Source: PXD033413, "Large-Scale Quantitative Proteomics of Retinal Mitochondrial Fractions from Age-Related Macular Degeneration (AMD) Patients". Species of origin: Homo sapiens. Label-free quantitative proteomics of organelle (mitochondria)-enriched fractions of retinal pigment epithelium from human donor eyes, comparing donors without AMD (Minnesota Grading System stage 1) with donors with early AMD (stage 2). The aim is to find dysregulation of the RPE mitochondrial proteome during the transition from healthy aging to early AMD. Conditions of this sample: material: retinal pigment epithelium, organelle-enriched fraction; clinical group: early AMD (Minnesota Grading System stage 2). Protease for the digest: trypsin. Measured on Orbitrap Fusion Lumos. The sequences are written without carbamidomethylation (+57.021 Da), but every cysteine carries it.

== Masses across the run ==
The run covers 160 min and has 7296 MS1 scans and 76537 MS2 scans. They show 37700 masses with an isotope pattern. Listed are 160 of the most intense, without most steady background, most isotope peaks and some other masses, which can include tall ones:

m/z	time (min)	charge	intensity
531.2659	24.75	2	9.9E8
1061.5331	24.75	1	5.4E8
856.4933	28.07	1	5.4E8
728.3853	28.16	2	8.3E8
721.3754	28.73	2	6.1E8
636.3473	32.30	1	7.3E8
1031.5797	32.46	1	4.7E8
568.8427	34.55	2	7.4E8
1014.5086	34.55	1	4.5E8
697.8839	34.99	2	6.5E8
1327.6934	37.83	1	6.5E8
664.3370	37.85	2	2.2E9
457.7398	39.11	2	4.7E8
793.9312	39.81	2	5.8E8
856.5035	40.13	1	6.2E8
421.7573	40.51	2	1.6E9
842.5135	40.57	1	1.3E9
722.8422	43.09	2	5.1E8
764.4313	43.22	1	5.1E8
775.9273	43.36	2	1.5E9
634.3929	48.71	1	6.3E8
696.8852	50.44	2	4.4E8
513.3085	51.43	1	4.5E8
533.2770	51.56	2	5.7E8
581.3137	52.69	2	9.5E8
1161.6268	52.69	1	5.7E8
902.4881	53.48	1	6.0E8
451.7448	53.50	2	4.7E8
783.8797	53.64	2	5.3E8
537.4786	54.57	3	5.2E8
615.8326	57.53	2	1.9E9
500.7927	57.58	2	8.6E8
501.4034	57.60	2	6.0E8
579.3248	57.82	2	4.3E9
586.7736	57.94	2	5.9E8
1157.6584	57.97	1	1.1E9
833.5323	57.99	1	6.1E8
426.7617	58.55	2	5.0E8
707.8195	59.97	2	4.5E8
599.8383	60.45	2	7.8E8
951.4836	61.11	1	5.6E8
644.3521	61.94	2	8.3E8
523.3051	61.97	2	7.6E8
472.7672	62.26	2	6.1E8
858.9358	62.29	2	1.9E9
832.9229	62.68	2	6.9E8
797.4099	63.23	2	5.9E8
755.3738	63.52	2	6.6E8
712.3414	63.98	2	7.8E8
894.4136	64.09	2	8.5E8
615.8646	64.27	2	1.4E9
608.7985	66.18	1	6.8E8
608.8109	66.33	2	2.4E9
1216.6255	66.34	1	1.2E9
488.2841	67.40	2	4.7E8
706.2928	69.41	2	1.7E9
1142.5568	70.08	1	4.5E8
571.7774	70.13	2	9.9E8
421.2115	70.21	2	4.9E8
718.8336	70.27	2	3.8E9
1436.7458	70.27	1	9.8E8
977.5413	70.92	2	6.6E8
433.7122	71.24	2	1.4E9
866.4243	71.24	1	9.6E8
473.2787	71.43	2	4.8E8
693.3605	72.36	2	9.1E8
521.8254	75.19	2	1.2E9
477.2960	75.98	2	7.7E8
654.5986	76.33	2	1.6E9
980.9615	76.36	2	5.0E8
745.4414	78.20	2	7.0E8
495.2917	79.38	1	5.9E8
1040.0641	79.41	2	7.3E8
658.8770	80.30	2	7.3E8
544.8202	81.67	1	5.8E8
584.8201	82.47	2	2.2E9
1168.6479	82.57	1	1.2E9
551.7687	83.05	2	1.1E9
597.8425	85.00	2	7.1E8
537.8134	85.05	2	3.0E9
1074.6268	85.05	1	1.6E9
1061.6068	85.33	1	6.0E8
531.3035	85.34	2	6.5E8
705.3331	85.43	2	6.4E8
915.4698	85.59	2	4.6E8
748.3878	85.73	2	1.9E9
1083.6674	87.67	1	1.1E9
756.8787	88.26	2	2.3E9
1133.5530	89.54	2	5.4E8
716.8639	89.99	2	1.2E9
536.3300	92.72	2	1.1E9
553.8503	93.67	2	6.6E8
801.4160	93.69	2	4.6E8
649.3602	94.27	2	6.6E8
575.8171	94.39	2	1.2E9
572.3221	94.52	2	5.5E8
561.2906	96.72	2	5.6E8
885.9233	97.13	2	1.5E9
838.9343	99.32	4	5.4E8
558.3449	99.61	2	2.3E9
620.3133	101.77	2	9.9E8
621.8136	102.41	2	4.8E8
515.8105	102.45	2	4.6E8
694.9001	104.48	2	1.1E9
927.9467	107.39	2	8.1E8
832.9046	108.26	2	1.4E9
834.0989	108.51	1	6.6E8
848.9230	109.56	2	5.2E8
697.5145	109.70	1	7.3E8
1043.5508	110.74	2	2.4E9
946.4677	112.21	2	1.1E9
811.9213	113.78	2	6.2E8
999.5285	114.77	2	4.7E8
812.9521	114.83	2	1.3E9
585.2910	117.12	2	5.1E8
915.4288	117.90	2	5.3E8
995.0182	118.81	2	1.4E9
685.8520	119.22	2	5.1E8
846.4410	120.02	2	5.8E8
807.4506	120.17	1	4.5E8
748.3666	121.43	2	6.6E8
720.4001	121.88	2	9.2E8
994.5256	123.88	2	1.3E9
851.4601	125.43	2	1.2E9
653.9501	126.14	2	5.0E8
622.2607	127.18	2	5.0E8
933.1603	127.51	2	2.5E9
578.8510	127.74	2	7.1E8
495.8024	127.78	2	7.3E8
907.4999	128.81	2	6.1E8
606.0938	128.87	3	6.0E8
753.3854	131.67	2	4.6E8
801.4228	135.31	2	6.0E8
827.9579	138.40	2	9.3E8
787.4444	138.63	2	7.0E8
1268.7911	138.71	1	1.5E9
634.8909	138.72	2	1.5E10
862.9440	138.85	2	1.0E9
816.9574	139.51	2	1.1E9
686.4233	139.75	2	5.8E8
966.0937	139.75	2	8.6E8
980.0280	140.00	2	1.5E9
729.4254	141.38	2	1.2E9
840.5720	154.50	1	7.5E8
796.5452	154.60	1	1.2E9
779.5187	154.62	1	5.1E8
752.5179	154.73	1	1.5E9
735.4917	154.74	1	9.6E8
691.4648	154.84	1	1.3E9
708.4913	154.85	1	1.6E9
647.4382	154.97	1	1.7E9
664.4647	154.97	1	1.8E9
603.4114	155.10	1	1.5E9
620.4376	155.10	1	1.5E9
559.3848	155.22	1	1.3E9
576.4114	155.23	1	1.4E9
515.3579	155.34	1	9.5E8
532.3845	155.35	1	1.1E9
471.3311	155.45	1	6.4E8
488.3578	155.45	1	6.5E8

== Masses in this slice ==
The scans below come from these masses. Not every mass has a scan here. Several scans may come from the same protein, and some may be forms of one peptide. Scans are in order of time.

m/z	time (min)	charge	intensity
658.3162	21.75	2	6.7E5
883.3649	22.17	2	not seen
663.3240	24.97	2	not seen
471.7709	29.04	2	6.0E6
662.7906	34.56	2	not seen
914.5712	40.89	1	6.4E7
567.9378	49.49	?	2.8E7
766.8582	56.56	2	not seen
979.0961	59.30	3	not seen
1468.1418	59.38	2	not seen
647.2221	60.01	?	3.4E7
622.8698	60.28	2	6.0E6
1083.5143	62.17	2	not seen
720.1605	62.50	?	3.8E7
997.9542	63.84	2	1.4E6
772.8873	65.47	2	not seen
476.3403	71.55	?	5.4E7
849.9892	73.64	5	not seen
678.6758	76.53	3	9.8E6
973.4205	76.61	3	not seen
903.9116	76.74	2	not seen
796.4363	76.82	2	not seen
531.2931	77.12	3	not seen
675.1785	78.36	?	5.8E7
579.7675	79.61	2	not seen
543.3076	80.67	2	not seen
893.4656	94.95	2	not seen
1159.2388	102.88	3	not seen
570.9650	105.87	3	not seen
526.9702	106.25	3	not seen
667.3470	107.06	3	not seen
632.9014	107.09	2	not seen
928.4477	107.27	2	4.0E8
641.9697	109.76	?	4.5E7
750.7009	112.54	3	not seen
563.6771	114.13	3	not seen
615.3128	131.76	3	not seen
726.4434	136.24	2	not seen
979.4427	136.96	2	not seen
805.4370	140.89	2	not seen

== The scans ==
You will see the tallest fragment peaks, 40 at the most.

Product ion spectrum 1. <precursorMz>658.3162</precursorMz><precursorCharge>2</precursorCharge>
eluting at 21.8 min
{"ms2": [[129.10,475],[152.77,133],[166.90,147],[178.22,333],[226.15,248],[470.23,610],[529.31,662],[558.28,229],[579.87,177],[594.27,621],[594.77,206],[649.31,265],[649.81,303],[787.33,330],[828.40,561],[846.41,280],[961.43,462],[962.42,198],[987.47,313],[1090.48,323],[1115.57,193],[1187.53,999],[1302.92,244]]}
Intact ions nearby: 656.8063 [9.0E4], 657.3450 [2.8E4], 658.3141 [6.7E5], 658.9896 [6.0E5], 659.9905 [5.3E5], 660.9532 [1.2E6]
Assigned peaks: 529.31 y4 | 846.41 y6 | 961.43 y7 | 1090.48 y8 | 1187.53 y9 | 594.27 y9 2+ | 226.15 b2 | 470.23 b4 | 787.33 b6 | 129.10 y1-H2O | 828.40 y6-H2O | 649.31 prec-H2O 2+ | 649.81 prec-NH3 2+
Sequences that fit:
  KPEDW[+15.9949]DERPK (prob. 75%)
From: Calnexin (CANX, P27824), if the peptide is right

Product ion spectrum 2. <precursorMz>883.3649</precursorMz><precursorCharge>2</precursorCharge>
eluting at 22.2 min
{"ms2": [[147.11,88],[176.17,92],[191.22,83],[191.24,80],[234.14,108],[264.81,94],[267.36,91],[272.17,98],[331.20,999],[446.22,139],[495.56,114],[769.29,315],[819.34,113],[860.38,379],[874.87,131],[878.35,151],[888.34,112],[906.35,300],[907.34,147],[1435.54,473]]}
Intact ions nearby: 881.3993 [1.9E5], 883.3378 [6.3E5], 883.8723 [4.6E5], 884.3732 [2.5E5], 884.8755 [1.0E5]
Assigned peaks: 147.11 y1 | 234.14 y2 | 331.20 y3 | 446.22 y4 | 860.38 y8 | 769.29 b7 | 906.35 b8 | 1435.54 b13 | 888.34 b8-H2O | 878.35 a8
Sequences that fit:
  SPASCHEHPMADDPSK (prob. 90%)
From: Oxysterol-binding protein-related protein 10 (OSBPL10, Q9BXB5)

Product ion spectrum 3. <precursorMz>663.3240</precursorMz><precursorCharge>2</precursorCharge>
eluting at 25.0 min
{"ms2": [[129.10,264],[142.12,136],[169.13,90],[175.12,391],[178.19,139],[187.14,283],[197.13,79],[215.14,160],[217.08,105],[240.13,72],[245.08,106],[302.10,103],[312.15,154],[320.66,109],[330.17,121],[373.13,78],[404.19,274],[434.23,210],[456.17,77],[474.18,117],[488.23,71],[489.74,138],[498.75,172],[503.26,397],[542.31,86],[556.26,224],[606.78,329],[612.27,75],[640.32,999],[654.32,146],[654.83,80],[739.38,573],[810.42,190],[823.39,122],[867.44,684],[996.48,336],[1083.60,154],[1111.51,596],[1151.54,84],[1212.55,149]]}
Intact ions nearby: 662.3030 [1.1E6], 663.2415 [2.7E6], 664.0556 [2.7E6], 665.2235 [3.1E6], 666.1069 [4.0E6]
Assigned peaks: 175.12 y1 | 404.19 y3 | 503.26 y4 | 640.32 y5 | 739.38 y6 | 810.42 y7 | 867.44 y8 | 434.23 y8 2+ | 996.48 y9 | 498.75 y9 2+ | 1111.51 y10 | 556.26 y10 2+ | 1212.55 y11 | 606.78 y11 2+ | 215.14 b2 | 330.17 b3 | 823.39 b8 | 1151.54 b11 | 489.74 y9-H2O 2+ | 197.13 b2-H2O | 312.15 b3-H2O | 187.14 a2 | 654.32 prec-H2O 2+ | 217.08 internal TD | 245.08 internal DE | 302.10 internal DEG | 373.13 internal DEGA
Sequences that fit:
  LTDEGAVHVNDR (prob. 99%)
From: Protein transport protein Sec24B (SEC24B, O95487)

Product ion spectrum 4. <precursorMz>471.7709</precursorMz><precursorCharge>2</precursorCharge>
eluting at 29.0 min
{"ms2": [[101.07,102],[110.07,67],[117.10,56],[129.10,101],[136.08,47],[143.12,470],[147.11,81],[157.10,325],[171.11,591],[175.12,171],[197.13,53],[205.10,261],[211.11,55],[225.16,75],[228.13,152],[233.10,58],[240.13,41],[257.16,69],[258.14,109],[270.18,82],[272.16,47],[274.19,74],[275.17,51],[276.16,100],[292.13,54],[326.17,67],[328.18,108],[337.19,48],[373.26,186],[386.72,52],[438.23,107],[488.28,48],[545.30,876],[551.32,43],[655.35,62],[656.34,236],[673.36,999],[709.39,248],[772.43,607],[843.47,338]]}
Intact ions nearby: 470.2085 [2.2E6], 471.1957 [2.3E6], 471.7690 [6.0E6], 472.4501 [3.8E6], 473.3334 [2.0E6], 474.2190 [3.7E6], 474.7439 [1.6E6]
Assigned peaks: 175.12 y1 | 274.19 y2 | 373.26 y3 | 488.28 y4 | 545.30 y5 | 673.36 y6 | 337.19 y6 2+ | 772.43 y7 | 386.72 y7 2+ | 843.47 y8 | 171.11 b2 | 270.18 b3 | 257.16 y2-NH3 | 655.35 y6-H2O | 656.34 y6-NH3 | 328.18 y6-H2O 2+ | 438.23 b5-NH3 | 143.12 a2 | 228.13 internal VQ | 101.07 imm. Q
Sequences that fit:
  VAVQGDVVR (prob. 99%)
From: Bifunctional glutamate/proline--tRNA ligase (EPRS1, P07814)

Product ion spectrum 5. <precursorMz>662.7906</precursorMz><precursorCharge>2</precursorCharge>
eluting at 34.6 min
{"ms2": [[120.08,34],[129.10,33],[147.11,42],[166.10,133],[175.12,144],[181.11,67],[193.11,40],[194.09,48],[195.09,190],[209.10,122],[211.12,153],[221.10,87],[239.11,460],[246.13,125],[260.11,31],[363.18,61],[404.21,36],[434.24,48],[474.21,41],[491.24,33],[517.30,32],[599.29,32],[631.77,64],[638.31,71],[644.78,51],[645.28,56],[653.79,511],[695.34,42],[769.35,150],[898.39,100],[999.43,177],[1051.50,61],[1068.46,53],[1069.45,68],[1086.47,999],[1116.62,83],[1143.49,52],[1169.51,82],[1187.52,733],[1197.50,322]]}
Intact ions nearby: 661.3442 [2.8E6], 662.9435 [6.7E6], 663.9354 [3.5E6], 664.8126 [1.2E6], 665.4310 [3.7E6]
Assigned peaks: 175.12 y1 | 363.18 y3 | 491.24 y4 | 638.31 y5 | 769.35 y6 | 898.39 y7 | 999.43 y8 | 1086.47 y9 | 1187.52 y10 | 239.11 b2 | 474.21 y4-NH3 | 1068.46 y9-H2O | 1169.51 y10-H2O | 221.10 b2-H2O | 211.12 a2 | 653.79 prec-H2O 2+ | 120.08 imm. F
Sequences that fit:
  HTSTEMFQGMR (prob. 99%)
From: Short-chain dehydrogenase/reductase 3 (DHRS3, O75911)

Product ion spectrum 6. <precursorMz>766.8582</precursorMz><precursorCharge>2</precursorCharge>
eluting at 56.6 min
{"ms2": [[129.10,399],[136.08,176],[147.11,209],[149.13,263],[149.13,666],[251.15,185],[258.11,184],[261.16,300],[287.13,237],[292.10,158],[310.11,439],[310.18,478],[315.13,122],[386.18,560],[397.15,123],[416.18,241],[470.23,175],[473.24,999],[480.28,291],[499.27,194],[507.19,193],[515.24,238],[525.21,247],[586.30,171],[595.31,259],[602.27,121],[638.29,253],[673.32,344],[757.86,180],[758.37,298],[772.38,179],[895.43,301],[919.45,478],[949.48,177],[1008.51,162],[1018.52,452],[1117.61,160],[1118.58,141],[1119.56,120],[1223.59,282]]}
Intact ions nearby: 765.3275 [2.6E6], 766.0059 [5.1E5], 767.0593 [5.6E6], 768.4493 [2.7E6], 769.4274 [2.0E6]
Assigned peaks: 147.11 y1 | 310.18 y2 | 480.28 y4 | 595.31 y5 | 895.43 y8 | 1008.51 y9 | 1223.59 y11 | 310.11 b3 | 397.15 b4 | 525.21 b5 | 638.29 b6 | 129.10 y1-H2O | 1119.56 y10-NH3 | 292.10 b3-H2O | 507.19 b5-H2O | 757.86 prec-H2O 2+ | 136.08 imm. Y | 758.37 prec-H2O 2+ isotope
Sequences that fit:
  DGHSQLGGWN[+0.9840]GIYK (prob. 98%)
From: Arylsulfatase D (ARSD, P51689)

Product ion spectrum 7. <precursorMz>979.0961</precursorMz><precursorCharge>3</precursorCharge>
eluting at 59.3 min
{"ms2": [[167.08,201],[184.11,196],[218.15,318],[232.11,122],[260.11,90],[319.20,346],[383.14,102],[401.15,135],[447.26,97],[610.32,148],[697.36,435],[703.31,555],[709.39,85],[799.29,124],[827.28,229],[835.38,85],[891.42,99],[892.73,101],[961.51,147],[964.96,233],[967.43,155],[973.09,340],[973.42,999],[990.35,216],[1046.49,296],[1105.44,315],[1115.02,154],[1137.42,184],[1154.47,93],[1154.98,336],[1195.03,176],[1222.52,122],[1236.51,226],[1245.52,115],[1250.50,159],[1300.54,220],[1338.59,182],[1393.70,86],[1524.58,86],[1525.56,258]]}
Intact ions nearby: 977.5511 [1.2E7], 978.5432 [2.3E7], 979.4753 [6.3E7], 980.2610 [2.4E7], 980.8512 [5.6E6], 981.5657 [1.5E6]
Assigned peaks: 218.15 y2 | 319.20 y3 | 447.26 y4 | 610.32 y5 | 709.39 y6 | 1393.70 y12 | 697.36 y12 2+ | 891.42 y15 2+ | 964.96 y16 2+ | 1046.49 y17 2+ | 1115.02 y18 2+ | 1195.03 y19 2+ | 1338.59 y22 2+ | 892.73 y22 3+ | 260.11 b2 | 401.15 b4-NH3 | 827.28 b7-NH3 | 990.35 b8-NH3 | 1137.42 b9-NH3 | 1250.50 b10-NH3 | 1524.58 b12-H2O | 1525.56 b12-NH3 | 1105.44 b18-NH3 2+ | 1154.47 b19-H2O 2+ | 1154.98 b19-NH3 2+ | 1236.51 b20-NH3 2+ | 1300.54 b21-NH3 2+ | 232.11 a2 | 973.09 prec-H2O 3+ | 973.42 prec-NH3 3+
Sequences that fit:
  QMGTECHYFICDVGNREEVYQTAK (prob. 99%)
From: Short-chain dehydrogenase/reductase 3 (DHRS3, O75911)

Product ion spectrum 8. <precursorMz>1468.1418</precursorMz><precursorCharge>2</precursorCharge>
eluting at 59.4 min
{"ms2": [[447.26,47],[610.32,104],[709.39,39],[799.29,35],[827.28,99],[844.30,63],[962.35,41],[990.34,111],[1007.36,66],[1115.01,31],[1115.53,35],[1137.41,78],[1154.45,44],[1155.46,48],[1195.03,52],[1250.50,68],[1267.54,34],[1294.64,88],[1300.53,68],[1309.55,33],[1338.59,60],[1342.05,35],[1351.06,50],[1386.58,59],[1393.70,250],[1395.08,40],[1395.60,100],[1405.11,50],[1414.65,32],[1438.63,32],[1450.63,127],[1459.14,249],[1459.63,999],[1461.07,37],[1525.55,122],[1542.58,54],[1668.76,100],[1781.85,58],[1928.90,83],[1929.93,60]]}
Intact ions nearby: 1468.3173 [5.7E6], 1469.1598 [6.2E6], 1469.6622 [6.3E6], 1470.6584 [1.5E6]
Same neutral mass as scan 7, at another charge and at about the same time. Recurring here: that scan's y4, y5, y6, y12, y18 2+, y19 2+ and y22 2+.
Assigned peaks: 447.26 y4 | 610.32 y5 | 709.39 y6 | 1294.64 y11 | 1393.70 y12 | 1668.76 y14 | 1781.85 y15 | 1928.90 y16 | 1115.01 y18 2+ | 1195.03 y19 2+ | 1338.59 y22 2+ | 844.30 b7 | 1007.36 b8 | 1154.45 b9 | 1267.54 b10 | 1542.58 b12 | 1395.08 b23 2+ | 1395.60 y23-NH3 2+ | 827.28 b7-NH3 | 990.34 b8-NH3 | 1137.41 b9-NH3 | 1250.50 b10-NH3 | 1525.55 b12-NH3 | 1300.53 b21-NH3 2+ | 1351.06 b22-NH3 2+ | 1386.58 b23-NH3 2+ | 1459.14 prec-H2O 2+ | 1459.63 prec-NH3 2+ | 1155.46 b9 isotope
Sequences that fit:
  QMGTECHYFICDVGNREEVYQTAK (prob. 99%)
From: Short-chain dehydrogenase/reductase 3 (DHRS3, O75911)

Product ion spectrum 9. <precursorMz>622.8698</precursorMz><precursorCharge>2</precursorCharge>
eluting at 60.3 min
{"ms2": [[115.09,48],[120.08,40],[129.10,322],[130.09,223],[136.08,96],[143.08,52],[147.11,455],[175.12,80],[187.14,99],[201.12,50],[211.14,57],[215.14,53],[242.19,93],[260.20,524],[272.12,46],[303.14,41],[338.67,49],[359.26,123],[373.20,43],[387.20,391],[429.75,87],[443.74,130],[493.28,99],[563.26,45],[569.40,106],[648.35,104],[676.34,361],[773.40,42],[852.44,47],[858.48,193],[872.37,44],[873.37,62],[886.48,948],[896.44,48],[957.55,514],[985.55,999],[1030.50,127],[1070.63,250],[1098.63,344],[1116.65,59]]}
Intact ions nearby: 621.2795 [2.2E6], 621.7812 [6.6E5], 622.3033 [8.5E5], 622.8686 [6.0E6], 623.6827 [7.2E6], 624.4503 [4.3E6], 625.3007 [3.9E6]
Assigned peaks: 147.11 y1 | 260.20 y2 | 359.26 y3 | 569.40 y5 | 563.26 b4 | 676.34 b5 | 338.67 b5 2+ | 773.40 b6 | 387.20 b6 2+ | 886.48 b7 | 443.74 b7 2+ | 985.55 b8 | 493.28 b8 2+ | 1098.63 b9 | 129.10 y1-H2O | 130.09 y1-NH3 | 242.19 y2-H2O | 303.14 b2-NH3 | 648.35 a5 | 858.48 a7 | 957.55 a8 | 1070.63 a9 | 211.14 internal LP | 136.08 imm. Y
Sequences that fit:
  YRENLPLVLK (prob. 99%)
From: ATP-binding cassette sub-family C member 5 (ABCC5, O15440)

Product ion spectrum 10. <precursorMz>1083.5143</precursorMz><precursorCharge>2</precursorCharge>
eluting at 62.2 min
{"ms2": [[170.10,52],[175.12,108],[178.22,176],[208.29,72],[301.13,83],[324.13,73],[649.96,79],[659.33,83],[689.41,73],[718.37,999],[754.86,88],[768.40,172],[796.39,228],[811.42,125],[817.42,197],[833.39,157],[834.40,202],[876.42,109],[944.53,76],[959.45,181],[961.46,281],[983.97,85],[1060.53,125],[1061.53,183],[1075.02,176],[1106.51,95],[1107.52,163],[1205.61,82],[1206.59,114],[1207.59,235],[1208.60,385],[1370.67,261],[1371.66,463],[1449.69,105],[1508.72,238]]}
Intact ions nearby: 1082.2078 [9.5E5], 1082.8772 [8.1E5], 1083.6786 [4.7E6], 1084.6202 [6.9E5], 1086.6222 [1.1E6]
Assigned peaks: 175.12 y1 | 718.37 y6 | 833.39 y7 | 961.46 y8 | 1060.53 y9 | 1207.59 y10 | 1370.67 y11 | 659.33 b6 | 796.39 b7 | 959.45 b8 | 1106.51 b9 | 1205.61 b10 | 768.40 a7 | 1075.02 prec-NH3 2+ | 301.13 internal HY
Sequences that fit:
  VTSEELHYFVQN[+0.9840]HFTSAR (prob. 90%)
From: Cytochrome b-c1 complex subunit 2, mitochondrial (UQCRC2, P22695)

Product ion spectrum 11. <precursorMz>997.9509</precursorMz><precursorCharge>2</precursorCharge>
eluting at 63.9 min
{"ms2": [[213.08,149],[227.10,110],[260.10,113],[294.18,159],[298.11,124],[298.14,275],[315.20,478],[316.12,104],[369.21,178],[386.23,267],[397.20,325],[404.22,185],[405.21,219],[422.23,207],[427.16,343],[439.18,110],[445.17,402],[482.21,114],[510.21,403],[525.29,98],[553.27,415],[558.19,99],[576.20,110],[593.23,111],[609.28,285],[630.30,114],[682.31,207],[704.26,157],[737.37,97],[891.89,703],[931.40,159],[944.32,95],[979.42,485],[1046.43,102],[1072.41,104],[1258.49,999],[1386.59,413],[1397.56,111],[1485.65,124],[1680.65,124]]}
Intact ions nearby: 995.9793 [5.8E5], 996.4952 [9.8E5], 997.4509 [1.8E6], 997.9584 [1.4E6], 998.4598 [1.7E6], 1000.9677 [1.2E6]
Assigned peaks: 315.20 y3 | 386.23 y4 | 630.30 y6 | 931.40 y8 | 1046.43 y9 | 1258.49 y11 | 1386.59 y12 | 1485.65 y13 | 891.89 y16 2+ | 213.08 b2 | 439.18 b4 | 510.21 b5 | 609.28 b6 | 737.37 b7 | 369.21 y4-NH3 | 298.14 internal PEA | 397.20 internal PEAV | 525.29 internal PEAVK
Sequences that fit:
  PDPEAVKPDDWDEDAPAK (prob. 90%)
From: Calnexin (CANX, P27824)

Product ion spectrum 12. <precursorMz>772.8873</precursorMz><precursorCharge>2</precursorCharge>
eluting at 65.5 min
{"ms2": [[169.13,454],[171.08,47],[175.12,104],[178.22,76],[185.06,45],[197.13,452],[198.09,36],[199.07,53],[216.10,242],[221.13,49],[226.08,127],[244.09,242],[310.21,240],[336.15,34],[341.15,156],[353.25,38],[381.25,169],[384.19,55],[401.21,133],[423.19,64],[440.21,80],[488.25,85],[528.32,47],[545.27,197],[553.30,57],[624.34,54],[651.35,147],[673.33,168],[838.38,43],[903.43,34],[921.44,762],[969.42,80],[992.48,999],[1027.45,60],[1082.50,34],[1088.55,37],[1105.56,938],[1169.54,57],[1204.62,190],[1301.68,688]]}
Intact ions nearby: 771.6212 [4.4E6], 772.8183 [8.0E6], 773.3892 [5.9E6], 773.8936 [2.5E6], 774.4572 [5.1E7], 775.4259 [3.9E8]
Assigned peaks: 175.12 y1 | 401.21 y3 | 488.25 y4 | 545.27 y5 | 673.33 y6 | 921.44 y8 | 992.48 y9 | 1105.56 y10 | 1204.62 y11 | 1301.68 y12 | 651.35 y12 2+ | 244.09 b2 | 341.15 b3 | 440.21 b4 | 553.30 b5 | 624.34 b6 | 384.19 y3-NH3 | 903.43 y8-H2O | 226.08 b2-H2O | 423.19 b4-NH3 | 216.10 a2 | 169.13 internal PV-CO | 197.13 internal PV | 310.21 internal PVL | 381.25 internal PVLA | 528.32 internal PVLAF
Sequences that fit:
  NEPVLAFTQGSPER (prob. 99%)
From: Delta-1-pyrroline-5-carboxylate dehydrogenase, mitochondrial (ALDH4A1, P30038)

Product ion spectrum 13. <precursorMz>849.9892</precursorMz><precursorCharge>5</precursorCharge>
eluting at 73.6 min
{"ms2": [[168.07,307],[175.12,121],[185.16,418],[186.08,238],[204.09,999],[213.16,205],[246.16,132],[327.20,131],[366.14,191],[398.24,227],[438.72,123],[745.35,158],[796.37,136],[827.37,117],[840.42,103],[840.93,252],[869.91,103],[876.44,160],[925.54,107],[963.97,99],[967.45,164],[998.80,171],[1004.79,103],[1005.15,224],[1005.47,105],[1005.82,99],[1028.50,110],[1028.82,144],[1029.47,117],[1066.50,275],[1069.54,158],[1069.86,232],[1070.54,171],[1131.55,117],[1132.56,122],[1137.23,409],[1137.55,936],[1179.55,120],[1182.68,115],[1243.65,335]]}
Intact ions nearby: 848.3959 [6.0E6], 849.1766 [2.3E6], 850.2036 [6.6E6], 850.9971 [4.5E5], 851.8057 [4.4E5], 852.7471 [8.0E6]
Assigned peaks: none
Sequences that fit: unknown

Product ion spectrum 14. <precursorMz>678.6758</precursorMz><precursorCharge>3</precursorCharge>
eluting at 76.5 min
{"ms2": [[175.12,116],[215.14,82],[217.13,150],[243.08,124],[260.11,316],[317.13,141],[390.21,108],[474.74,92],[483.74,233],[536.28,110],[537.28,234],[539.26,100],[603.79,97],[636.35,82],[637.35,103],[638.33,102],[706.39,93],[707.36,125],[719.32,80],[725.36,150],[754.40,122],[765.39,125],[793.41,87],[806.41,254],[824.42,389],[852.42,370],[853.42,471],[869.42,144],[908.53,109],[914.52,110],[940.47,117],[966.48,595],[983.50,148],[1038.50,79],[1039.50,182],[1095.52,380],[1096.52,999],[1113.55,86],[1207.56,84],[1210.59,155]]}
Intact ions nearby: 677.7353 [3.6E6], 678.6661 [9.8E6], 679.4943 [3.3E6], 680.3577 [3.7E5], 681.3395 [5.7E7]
Assigned peaks: 754.40 y6 | 869.42 y7 | 966.48 y8 | 483.74 y8 2+ | 1113.55 y9 | 1210.59 y10 | 539.26 b6 | 638.33 b7 | 725.36 b8 | 824.42 b9 | 474.74 y8-H2O 2+ | 1096.52 y9-NH3 | 806.41 b9-H2O | 215.14 internal IT | 719.32 internal PDTYEI
Sequences that fit:
  VTGSGHVSVPFPDTYEITK (prob. 90%)
From: Signal peptidase complex subunit 3 (SPCS3, P61009)

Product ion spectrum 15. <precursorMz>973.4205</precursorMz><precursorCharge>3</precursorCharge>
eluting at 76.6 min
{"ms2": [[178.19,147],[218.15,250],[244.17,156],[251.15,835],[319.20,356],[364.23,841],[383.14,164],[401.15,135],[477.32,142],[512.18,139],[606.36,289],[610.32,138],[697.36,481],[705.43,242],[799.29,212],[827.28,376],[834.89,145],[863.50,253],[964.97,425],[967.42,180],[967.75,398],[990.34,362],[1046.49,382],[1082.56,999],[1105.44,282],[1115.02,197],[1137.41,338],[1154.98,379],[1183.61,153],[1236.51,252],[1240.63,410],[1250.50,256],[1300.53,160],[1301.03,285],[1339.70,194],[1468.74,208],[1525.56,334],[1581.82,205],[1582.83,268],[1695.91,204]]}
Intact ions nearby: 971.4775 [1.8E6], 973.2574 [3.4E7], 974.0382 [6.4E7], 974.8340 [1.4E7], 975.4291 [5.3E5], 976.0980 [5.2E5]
Relative to scan 7, the neutral mass is about 17.03 Da lighter. Shared peaks include that scan's y2, y3, y5, y12 2+, y16 2+, y17 2+ and y18 2+.
Assigned peaks: 218.15 y2 | 319.20 y3 | 610.32 y5 | 697.36 y12 2+ | 834.89 y14 2+ | 964.97 y16 2+ | 1046.49 y17 2+ | 1115.02 y18 2+ | 401.15 b4 | 827.28 b7 | 990.34 b8 | 1137.41 b9 | 1250.50 b10 | 1525.56 b12 | 1105.44 b18 2+ | 1154.98 b19 2+ | 1236.51 b20 2+ | 1300.53 b21 2+ | 383.14 b4-H2O | 512.18 b5-H2O | 799.29 a7 | 967.42 prec-H2O 3+ | 967.75 prec-NH3 3+ | 1301.03 b21 2+ isotope
Sequences that fit:
  [-17.0265]-QMGTECHYFICDVGNREEVYQTAK (prob. 99%)
From: Short-chain dehydrogenase/reductase 3 (DHRS3, O75911)
Probable co-eluting peptide: LHIIEVGTPPTGNQPFPK, charge 2, m/z 973.03; its peaks: 244.17 y2 | 251.15 b2 | 364.23 b3 | 477.32 b4 | 606.36 b5 | 705.43 b6 | 863.50 b8 | 1082.56 y10 | 1183.61 y11 | 1240.63 y12 | 1339.70 y13 | 1468.74 y14 | 1581.82 y15

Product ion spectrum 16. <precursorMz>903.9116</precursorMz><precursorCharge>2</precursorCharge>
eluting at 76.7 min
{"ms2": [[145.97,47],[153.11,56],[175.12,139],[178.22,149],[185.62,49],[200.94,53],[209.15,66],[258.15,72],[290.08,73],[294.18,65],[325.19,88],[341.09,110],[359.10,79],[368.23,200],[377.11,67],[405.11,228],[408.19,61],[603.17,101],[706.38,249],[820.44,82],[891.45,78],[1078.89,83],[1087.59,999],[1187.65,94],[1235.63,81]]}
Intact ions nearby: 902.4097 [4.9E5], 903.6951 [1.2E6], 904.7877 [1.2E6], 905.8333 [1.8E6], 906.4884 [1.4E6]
Assigned peaks: 294.18 y2 | 706.38 y6 | 820.44 y7 | 891.45 y8 | 1087.59 y10 | 377.11 b3 | 359.10 b3-H2O | 603.17 b5-H2O | 405.11 internal CED
Sequences that fit:
  ESCEDVPVANPVSEFK (prob. 90%)
From: Serine/threonine-protein kinase Nek4 (NEK4, P51957)

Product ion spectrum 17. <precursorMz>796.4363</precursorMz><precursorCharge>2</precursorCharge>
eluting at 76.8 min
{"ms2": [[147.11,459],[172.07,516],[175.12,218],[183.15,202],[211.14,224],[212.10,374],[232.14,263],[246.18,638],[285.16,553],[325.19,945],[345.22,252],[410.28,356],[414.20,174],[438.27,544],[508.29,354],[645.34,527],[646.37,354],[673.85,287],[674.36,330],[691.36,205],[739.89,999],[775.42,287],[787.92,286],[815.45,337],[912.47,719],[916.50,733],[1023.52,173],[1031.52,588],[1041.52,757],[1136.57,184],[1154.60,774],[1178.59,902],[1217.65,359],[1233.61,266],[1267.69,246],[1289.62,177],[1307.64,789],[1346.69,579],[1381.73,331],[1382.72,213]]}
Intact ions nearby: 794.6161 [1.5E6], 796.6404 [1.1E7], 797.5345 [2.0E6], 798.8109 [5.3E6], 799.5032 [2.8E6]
Assigned peaks: 147.11 y1 | 246.18 y2 | 775.42 y7 | 912.47 y8 | 1041.52 y9 | 1154.60 y10 | 1267.69 y11 | 1381.73 y12 | 691.36 y12 2+ | 739.89 y13 2+ | 211.14 b2 | 325.19 b3 | 438.27 b4 | 1217.65 b11 | 1346.69 b12 | 673.85 b12 2+ | 1023.52 y9-H2O | 183.15 a2 | 410.28 a4 | 787.92 prec-NH3 2+ | 212.10 internal PN | 674.36 b12 2+ isotope
Sequences that fit:
  LPNLLEHESLAEVK (prob. 99%)
From: Secreted frizzled-related protein 5 (SFRP5, Q5T4F7)
Probable co-eluting peptide: NGLEFDTGIHYIGR, charge 2, m/z 796.40; its peaks: 172.07 b2 | 175.12 y1 | 232.14 y2 | 285.16 b3 | 345.22 y3 | 508.29 y4 | 645.34 y5 | 815.45 y7 | 916.50 y8 | 1031.52 y9 | 1178.59 y10 | 1307.64 y11

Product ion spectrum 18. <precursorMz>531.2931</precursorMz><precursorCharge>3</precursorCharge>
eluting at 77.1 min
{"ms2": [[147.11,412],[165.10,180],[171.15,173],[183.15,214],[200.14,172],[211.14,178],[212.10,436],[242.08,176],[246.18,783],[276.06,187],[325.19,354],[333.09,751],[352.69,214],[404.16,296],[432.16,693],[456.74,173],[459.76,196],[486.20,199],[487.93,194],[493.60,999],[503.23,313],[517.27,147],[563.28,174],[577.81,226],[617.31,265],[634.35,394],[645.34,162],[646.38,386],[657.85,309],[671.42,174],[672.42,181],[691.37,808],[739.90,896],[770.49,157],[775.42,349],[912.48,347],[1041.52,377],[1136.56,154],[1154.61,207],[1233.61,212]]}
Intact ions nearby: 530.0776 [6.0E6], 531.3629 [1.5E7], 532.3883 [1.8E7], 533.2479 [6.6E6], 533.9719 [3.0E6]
The same neutral mass as scan 17, in a different charge state and at about the same time. Shared peaks include that scan's y1, y2, y7, y8, y9, y10, y12 2+ and y13 2+.
Assigned peaks: 147.11 y1 | 246.18 y2 | 646.38 y6 | 775.42 y7 | 912.48 y8 | 456.74 y8 2+ | 1041.52 y9 | 1154.61 y10 | 577.81 y10 2+ | 634.35 y11 2+ | 691.37 y12 2+ | 739.90 y13 2+ | 493.60 y13 3+ | 211.14 b2 | 325.19 b3 | 517.27 b9 2+ | 183.15 a2 | 212.10 internal PN
Sequences that fit:
  LPNLLEHESLAEVK (prob. 99%)
From: Secreted frizzled-related protein 5 (SFRP5, Q5T4F7)

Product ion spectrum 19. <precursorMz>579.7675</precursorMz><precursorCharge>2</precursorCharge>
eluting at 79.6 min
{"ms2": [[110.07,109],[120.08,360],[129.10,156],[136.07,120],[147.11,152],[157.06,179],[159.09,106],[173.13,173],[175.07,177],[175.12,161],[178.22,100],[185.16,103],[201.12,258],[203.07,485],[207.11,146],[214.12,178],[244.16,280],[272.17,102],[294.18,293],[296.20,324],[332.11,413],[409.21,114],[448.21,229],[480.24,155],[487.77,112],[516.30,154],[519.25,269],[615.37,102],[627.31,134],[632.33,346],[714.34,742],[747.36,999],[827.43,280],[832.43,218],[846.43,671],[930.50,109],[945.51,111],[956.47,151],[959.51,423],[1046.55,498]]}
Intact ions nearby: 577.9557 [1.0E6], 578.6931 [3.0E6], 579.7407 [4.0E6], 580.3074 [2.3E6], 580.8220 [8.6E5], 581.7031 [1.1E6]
Assigned peaks: 147.11 y1 | 294.18 y2 | 409.21 y3 | 480.24 y4 | 627.31 y5 | 714.34 y6 | 827.43 y7 | 956.47 y8 | 203.07 b2 | 332.11 b3 | 129.10 y1-H2O | 175.07 a2 | 120.08 imm. F
Sequences that fit:
  SDEISFADFK (prob. 99%)
From: Rab3 GTPase-activating protein catalytic subunit (RAB3GAP1, Q15042)

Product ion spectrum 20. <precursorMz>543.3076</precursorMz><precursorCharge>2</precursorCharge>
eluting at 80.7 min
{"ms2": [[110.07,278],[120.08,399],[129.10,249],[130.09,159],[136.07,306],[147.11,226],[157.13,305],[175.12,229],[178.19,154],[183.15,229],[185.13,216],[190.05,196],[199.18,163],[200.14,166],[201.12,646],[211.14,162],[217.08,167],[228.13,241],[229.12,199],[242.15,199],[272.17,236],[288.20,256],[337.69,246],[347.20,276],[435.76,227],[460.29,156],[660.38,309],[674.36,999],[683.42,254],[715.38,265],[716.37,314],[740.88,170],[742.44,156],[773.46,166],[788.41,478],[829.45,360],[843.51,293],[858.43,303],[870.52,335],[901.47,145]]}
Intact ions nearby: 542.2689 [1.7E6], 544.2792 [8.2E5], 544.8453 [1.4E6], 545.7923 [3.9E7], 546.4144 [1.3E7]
Assigned peaks: 175.12 y1 | 674.36 y6 | 337.69 y6 2+ | 788.41 y7 | 185.13 b2 | 157.13 a2 | 120.08 imm. F
Sequences that fit:
  ALINPFAPSR (prob. 90%)
From: GATOR1 complex protein DEPDC5 (DEPDC5, O75140)

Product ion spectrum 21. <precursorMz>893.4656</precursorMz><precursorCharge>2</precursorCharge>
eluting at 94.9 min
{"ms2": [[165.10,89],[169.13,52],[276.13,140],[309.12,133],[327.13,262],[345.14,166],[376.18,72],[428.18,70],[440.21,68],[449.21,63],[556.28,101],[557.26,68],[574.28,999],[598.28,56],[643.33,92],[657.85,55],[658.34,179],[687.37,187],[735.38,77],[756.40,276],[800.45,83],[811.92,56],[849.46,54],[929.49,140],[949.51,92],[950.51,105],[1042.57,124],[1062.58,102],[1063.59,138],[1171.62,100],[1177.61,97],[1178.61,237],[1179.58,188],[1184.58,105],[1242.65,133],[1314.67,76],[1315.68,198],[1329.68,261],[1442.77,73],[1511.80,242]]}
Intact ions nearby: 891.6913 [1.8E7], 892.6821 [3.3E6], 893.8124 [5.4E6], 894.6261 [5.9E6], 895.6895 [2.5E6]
Assigned peaks: 735.38 y7 | 949.51 y9 | 1062.58 y10 | 1177.61 y11 | 1314.67 y12 | 657.85 y12 2+ | 276.13 b2 | 950.51 y9 isotope
Sequences that fit:
  FQPVHDLTIGVEFGAR (prob. 90%)
From: Ras-related protein Rab-2A (RAB2A, P61019) (or a close relative)
Probable co-eluting peptide: ESQISAEIELLPTNDK, charge 2, m/z 893.96; its peaks: 345.14 b3 | 376.18 y3 | 574.28 y5 | 687.37 y6 | 800.45 y7 | 929.49 y8 | 1042.57 y9 | 1171.62 y10 | 1242.65 y11 | 1329.68 y12 | 1442.77 y13

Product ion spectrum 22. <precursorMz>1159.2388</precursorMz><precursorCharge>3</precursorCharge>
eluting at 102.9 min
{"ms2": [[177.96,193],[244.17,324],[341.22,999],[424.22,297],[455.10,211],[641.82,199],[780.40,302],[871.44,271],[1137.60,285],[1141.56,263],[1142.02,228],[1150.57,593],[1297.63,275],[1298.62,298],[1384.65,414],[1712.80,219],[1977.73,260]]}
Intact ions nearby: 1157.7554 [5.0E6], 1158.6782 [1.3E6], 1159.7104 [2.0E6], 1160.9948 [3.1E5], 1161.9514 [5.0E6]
Assigned peaks: 244.17 y2 | 341.22 y3 | 1137.60 y10 | 1297.63 y11 | 1384.65 y12 | 780.40 b8
Sequences that fit:
  NHTGSLAVANNNPTITVADSLSCPVMQNVQPPK as its M+1 isotope (prob. 55%)
From: Protein transport protein Sec24B (SEC24B, O95487), if the peptide is right

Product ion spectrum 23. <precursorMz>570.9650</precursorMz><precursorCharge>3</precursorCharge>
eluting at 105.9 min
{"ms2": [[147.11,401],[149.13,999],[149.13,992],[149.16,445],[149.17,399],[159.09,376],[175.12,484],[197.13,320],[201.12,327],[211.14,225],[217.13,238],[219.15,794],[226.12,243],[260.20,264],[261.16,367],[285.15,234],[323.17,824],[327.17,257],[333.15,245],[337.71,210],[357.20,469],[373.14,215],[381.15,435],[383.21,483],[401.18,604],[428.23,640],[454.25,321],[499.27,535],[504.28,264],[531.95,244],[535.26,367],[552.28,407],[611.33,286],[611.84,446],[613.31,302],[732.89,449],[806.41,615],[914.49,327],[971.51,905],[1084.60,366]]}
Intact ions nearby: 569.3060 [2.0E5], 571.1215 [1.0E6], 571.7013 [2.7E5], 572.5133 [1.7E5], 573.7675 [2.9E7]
Assigned peaks: 147.11 y1 | 260.20 y2 | 914.49 y7 | 971.51 y8 | 1084.60 y9 | 611.33 y10 2+ | 806.41 y13 2+ | 219.15 a2 | 381.15 internal DQH | 454.25 internal LGPW | 159.09 imm. W
Sequences that fit:
  VFDQHLGPWLEELK (prob. 99%)
From: 3 beta-hydroxysteroid dehydrogenase type 7 (HSD3B7, Q9H2F3)

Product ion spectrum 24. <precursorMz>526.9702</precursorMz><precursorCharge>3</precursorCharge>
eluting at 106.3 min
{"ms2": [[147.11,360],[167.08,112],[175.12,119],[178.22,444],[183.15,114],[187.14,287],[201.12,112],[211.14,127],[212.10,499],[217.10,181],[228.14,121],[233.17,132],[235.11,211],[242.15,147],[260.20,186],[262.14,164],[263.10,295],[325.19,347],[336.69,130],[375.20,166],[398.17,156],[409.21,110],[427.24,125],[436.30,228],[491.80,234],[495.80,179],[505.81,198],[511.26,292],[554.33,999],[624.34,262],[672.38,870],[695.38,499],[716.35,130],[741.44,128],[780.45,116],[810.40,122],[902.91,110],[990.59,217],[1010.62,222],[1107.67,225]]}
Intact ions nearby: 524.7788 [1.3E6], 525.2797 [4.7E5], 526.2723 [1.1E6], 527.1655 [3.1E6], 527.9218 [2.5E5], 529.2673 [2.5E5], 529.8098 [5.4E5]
Assigned peaks: 175.12 y1 | 672.38 y6 | 336.69 y6 2+ | 1010.62 y9 | 505.81 y9 2+ | 1107.67 y10 | 554.33 y10 2+ | 741.44 y13 2+ | 212.10 b2 | 325.19 b3 | 375.20 internal NLF | 436.30 internal PPLK
Sequences that fit:
  PNLFPPLKPETVAR (prob. 99%)
From: Short-chain dehydrogenase/reductase 3 (DHRS3, O75911)

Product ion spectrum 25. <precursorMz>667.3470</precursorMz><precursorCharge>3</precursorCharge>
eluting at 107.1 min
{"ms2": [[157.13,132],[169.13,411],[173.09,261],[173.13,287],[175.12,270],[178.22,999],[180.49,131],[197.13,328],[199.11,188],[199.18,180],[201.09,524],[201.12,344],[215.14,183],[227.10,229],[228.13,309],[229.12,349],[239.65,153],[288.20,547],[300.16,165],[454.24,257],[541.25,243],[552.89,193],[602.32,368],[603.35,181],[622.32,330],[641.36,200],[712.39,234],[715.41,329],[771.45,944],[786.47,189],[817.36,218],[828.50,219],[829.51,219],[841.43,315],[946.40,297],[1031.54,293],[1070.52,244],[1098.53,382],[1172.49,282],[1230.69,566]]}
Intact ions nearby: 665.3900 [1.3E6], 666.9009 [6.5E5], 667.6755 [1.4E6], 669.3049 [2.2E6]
Assigned peaks: 175.12 y1 | 288.20 y2 | 771.45 y7 | 1031.54 y9 | 641.36 b5 | 712.39 b6 | 841.43 b7 | 1098.53 b9 | 541.25 b9-NH3 2+
Sequences that fit:
  REIEIAEQEMPALMALR (prob. 99%)
From: Adenosylhomocysteinase 3 (AHCYL2, Q96HN2)
Probable co-eluting peptide: GGHFAAFEEPELLAQDIR, charge 3, m/z 667.33; its peaks: 602.32 y5 | 817.36 b8 | 946.40 b9 | 1172.49 b11

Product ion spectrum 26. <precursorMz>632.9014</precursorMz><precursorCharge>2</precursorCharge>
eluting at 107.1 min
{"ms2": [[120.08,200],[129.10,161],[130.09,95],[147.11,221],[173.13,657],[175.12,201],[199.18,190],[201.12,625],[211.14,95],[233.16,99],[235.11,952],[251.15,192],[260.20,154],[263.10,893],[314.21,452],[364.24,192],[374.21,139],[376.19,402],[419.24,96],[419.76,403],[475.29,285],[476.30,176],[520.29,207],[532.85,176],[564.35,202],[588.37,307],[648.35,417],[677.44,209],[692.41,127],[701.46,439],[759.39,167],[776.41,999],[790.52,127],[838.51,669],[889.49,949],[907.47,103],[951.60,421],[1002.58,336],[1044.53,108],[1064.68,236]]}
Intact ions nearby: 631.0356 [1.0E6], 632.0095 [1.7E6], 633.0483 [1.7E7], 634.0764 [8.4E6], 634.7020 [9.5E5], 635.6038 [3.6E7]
Assigned peaks: 147.11 y1 | 260.20 y2 | 475.29 y4 | 588.37 y5 | 701.46 y6 | 838.51 y7 | 419.76 y7 2+ | 951.60 y8 | 476.30 y8 2+ | 1064.68 y9 | 532.85 y9 2+ | 201.12 b2 | 314.21 b3 | 564.35 b5 | 677.44 b6 | 790.52 b7 | 129.10 y1-H2O | 130.09 y1-NH3 | 173.13 a2 | 251.15 internal LH | 364.24 internal ILH
Sequences that fit:
  SIILHLISQLK (prob. 99%)
From: Oxysterol-binding protein-related protein 10 (OSBPL10, Q9BXB5)

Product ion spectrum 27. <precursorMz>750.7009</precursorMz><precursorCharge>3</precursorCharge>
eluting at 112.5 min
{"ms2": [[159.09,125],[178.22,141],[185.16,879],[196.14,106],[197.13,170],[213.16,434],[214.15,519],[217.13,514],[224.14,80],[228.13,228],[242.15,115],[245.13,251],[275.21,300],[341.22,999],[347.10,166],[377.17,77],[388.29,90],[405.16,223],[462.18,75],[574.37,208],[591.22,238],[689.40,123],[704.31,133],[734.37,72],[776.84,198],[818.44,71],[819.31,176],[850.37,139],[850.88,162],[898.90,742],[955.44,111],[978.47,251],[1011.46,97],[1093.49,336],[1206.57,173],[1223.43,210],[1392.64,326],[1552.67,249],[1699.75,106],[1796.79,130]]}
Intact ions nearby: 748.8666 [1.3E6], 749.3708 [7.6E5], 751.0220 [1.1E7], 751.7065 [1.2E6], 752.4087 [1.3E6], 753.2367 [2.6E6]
Assigned peaks: 275.21 y2 | 388.29 y3 | 574.37 y4 | 689.40 y5 | 818.44 y6 | 978.47 y7 | 1093.49 y8 | 1206.57 y9 | 1392.64 y11 | 1552.67 y12 | 776.84 y12 2+ | 1699.75 y13 | 850.37 y13 2+ | 1796.79 y14 | 898.90 y14 2+ | 955.44 y15 2+ | 213.16 b2 | 341.22 b3 | 185.16 a2 | 214.15 internal QI-CO | 217.13 internal PF-CO | 228.13 internal VQ | 242.15 internal QI | 245.13 internal PF | 347.10 internal CGE | 405.16 internal PFC | 462.18 internal PFCG | 591.22 internal PFCGE | 704.31 internal PFCGEI | 159.09 imm. W | 850.88 y13 2+ isotope
Sequences that fit:
  IVQIPFCGEIDCEDWIKK (prob. 99%)
From: Bifunctional glutamate/proline--tRNA ligase (EPRS1, P07814)

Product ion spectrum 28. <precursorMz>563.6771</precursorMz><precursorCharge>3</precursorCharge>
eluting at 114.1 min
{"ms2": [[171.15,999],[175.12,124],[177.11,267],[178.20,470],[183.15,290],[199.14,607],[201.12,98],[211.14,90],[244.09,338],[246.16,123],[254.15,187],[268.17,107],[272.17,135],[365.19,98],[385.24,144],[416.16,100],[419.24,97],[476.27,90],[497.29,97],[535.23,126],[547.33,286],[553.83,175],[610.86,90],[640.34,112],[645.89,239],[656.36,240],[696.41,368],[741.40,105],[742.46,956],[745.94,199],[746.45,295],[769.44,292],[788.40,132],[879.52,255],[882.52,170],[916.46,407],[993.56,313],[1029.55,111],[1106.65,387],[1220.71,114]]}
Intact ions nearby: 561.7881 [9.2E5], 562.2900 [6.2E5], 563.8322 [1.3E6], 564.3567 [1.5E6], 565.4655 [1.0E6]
Assigned peaks: 175.12 y1 | 272.17 y2 | 419.24 y3 | 742.46 y6 | 879.52 y7 | 993.56 y8 | 497.29 y8 2+ | 1106.65 y9 | 553.83 y9 2+ | 645.89 y11 2+ | 696.41 y12 2+ | 745.94 y13 2+ | 199.14 b2 | 171.15 a2 | 183.15 internal PL-CO | 201.12 internal VT | 211.14 internal PL | 365.19 internal INH | 385.24 internal VTAI | 746.45 y13 2+ isotope
Sequences that fit:
  VVVTAIINHPLLFPR (prob. 99%)
From: Inositol 1,4,5-trisphosphate receptor-interacting protein (ITPRIP, Q8IWB1)

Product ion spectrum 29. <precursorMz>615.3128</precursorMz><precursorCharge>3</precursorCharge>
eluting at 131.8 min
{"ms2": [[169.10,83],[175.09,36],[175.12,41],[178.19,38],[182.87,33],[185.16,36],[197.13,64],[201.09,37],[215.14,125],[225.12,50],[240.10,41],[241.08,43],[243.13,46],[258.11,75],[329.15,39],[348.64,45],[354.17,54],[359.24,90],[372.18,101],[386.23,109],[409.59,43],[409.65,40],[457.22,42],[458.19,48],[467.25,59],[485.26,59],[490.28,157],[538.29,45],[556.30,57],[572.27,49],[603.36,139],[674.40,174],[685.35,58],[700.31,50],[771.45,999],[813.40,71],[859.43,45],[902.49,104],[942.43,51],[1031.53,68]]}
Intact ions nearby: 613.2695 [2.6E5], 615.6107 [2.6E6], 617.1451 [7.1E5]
Compared with scan 25, this peptide measures about 156.10 Da lighter. Shared peaks include scan 25's y1, y7 and y9. Shifted by that mass: that scan's b5 to 485.26 (b4 here), b6 to 556.30 (b5 here), b7 to 685.35 (b6 here), b9 to 942.43 (b8 here).
Assigned peaks: 175.12 y1 | 359.24 y3 | 490.28 y4 | 603.36 y5 | 674.40 y6 | 771.45 y7 | 386.23 y7 2+ | 902.49 y8 | 1031.53 y9 | 243.13 b2 | 372.18 b3 | 485.26 b4 | 556.30 b5 | 685.35 b6 | 813.40 b7 | 942.43 b8 | 225.12 b2-H2O | 354.17 b3-H2O | 467.25 b4-H2O | 538.29 b5-H2O | 215.14 a2 | 169.10 internal PA | 201.09 internal AE | 240.10 internal EQ-H2O | 258.11 internal EQ | 329.15 internal AEQ
Sequences that fit:
  EIEIAEQEMPALMALR (prob. 99%)
From: Adenosylhomocysteinase 3 (AHCYL2, Q96HN2)

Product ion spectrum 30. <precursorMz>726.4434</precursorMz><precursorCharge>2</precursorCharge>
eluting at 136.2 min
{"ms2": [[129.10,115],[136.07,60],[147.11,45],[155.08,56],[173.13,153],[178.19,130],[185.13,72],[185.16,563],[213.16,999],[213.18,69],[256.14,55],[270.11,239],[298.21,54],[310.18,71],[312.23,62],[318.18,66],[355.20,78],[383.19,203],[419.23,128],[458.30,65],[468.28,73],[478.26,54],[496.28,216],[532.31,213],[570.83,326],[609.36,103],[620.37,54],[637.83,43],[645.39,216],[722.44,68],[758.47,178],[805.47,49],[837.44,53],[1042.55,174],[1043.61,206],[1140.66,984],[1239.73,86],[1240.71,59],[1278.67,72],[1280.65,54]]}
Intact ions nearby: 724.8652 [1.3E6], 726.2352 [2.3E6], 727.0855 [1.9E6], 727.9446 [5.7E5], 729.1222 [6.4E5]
Assigned peaks: 147.11 y1 | 318.18 y3 | 419.23 y4 | 532.31 y5 | 645.39 y6 | 758.47 y7 | 1043.61 y10 | 1140.66 y11 | 570.83 y11 2+ | 1239.73 y12 | 620.37 y12 2+ | 213.16 b2 | 312.23 b3 | 129.10 y1-H2O | 185.16 a2 | 155.08 internal PG | 270.11 internal PGD | 383.19 internal PGDL | 496.28 internal PGDLL | 609.36 internal PGDLLI
Sequences that fit:
  VLVPGDLLILTGNK (prob. 99%)
From: Probable cation-transporting ATPase 13A4 (ATP13A4, Q4VNC1)

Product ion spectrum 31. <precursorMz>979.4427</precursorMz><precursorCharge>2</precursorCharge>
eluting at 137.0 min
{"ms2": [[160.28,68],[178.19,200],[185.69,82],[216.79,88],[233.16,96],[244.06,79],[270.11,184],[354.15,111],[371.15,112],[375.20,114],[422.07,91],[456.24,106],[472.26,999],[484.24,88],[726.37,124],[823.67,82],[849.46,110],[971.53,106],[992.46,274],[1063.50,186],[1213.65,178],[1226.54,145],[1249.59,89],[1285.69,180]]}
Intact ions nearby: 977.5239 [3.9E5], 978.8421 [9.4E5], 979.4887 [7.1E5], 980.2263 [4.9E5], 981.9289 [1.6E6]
Assigned peaks: 992.46 y8 | 1226.54 y10 | 1063.50 b9
Sequences that fit:
  DSPVFWYAPECLMQSK (prob. 60%)
From: Tyrosine-protein kinase JAK1 (JAK1, P23458), if the peptide is right
Probable co-eluting peptide: IFPGDTILETGEVIPPMK, charge 2, m/z 979.02; its peaks: 375.20 y3 | 472.26 y4 | 971.53 y9 | 1213.65 y11

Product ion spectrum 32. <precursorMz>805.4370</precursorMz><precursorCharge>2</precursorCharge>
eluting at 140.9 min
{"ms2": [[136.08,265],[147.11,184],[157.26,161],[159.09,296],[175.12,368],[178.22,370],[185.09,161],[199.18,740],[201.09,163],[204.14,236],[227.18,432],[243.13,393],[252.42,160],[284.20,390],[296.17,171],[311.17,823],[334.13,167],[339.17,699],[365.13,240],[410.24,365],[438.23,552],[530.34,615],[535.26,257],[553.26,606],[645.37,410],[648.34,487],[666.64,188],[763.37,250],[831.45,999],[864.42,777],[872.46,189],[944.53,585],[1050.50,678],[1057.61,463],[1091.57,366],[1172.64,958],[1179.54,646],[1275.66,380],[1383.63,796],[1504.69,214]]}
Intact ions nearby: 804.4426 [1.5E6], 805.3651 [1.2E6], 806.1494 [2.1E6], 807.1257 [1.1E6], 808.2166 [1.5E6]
Assigned peaks: 175.12 y1 | 530.34 y5 | 645.37 y6 | 831.45 y7 | 944.53 y8 | 1057.61 y9 | 1172.64 y10 | 339.17 b4 | 438.23 b5 | 553.26 b6 | 311.17 a4 | 410.24 a5 | 199.18 internal LL-CO | 227.18 internal LL | 159.09 imm. W
Sequences that fit:
  [-17.0265]-QGGLVDLLWDGGLKR (prob. 99%)
From: Glycerol-3-phosphate acyltransferase 4 (GPAT4, Q86UL3)

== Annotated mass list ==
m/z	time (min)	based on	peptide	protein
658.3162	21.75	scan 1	KPEDW[+15.9949]DERPK (uncertain)	CANX, if the peptide is right
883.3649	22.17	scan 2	SPASCHEHPMADDPSK	OSBPL10
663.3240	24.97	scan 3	LTDEGAVHVNDR	SEC24B
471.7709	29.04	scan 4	VAVQGDVVR	EPRS1
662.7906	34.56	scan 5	HTSTEMFQGMR	DHRS3
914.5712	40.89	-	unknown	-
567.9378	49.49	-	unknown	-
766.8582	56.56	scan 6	DGHSQLGGWN[+0.9840]GIYK	ARSD
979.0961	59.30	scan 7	QMGTECHYFICDVGNREEVYQTAK	DHRS3
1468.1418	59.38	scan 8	QMGTECHYFICDVGNREEVYQTAK	DHRS3
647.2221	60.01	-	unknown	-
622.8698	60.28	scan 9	YRENLPLVLK	ABCC5
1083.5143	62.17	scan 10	VTSEELHYFVQN[+0.9840]HFTSAR	UQCRC2
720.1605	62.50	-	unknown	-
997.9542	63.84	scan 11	PDPEAVKPDDWDEDAPAK	CANX
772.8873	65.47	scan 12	NEPVLAFTQGSPER	ALDH4A1
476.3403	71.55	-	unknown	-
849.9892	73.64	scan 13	unknown	-
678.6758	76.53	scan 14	VTGSGHVSVPFPDTYEITK	SPCS3
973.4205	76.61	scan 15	[-17.0265]-QMGTECHYFICDVGNREEVYQTAK	DHRS3
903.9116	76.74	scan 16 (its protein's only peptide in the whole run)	ESCEDVPVANPVSEFK	NEK4 (rests on one peptide)
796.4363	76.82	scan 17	LPNLLEHESLAEVK	SFRP5
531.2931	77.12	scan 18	LPNLLEHESLAEVK	SFRP5
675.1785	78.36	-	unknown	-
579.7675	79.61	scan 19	SDEISFADFK	RAB3GAP1
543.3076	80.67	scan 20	ALINPFAPSR	DEPDC5
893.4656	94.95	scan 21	FQPVHDLTIGVEFGAR	RAB2A (or a close relative)
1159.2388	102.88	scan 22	NHTGSLAVANNNPTITVADSLSCPVMQNVQPPK as its M+1 isotope (uncertain)	SEC24B, if the peptide is right
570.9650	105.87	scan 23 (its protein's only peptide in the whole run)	VFDQHLGPWLEELK	HSD3B7 (rests on one peptide)
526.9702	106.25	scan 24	PNLFPPLKPETVAR	DHRS3
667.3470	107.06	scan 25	REIEIAEQEMPALMALR	AHCYL2
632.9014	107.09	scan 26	SIILHLISQLK	OSBPL10
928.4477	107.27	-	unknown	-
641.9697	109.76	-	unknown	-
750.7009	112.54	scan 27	IVQIPFCGEIDCEDWIKK	EPRS1
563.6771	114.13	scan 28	VVVTAIINHPLLFPR	ITPRIP
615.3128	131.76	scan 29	EIEIAEQEMPALMALR	AHCYL2
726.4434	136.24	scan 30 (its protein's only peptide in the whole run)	VLVPGDLLILTGNK	ATP13A4 (rests on one peptide)
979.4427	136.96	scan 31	DSPVFWYAPECLMQSK (uncertain)	JAK1, if the peptide is right
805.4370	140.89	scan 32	[-17.0265]-QGGLVDLLWDGGLKR	GPAT4

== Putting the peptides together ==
- Scans 2 and 26: 2 peptides of Oxysterol-binding protein-related protein 10 (OSBPL10, Q9BXB5). These scans cover residues 398-408 and 507-522 of its 764 residues.
- Scans 4 and 27: 2 peptides of Bifunctional glutamate/proline--tRNA ligase (EPRS1, P07814). These scans cover residues 757-765 and 1442-1459 of its 1512 residues.
- Scans 5, 7, 8, 15 and 24: 3 peptides of Short-chain dehydrogenase/reductase 3 (DHRS3, O75911). These scans cover residues 85-108, 221-231 and 235-248 of its 302 residues.
- Scans 25 and 29: 2 peptides of Adenosylhomocysteinase 3 (AHCYL2, Q96HN2). These scans cover residues 199-215 of its 611 residues.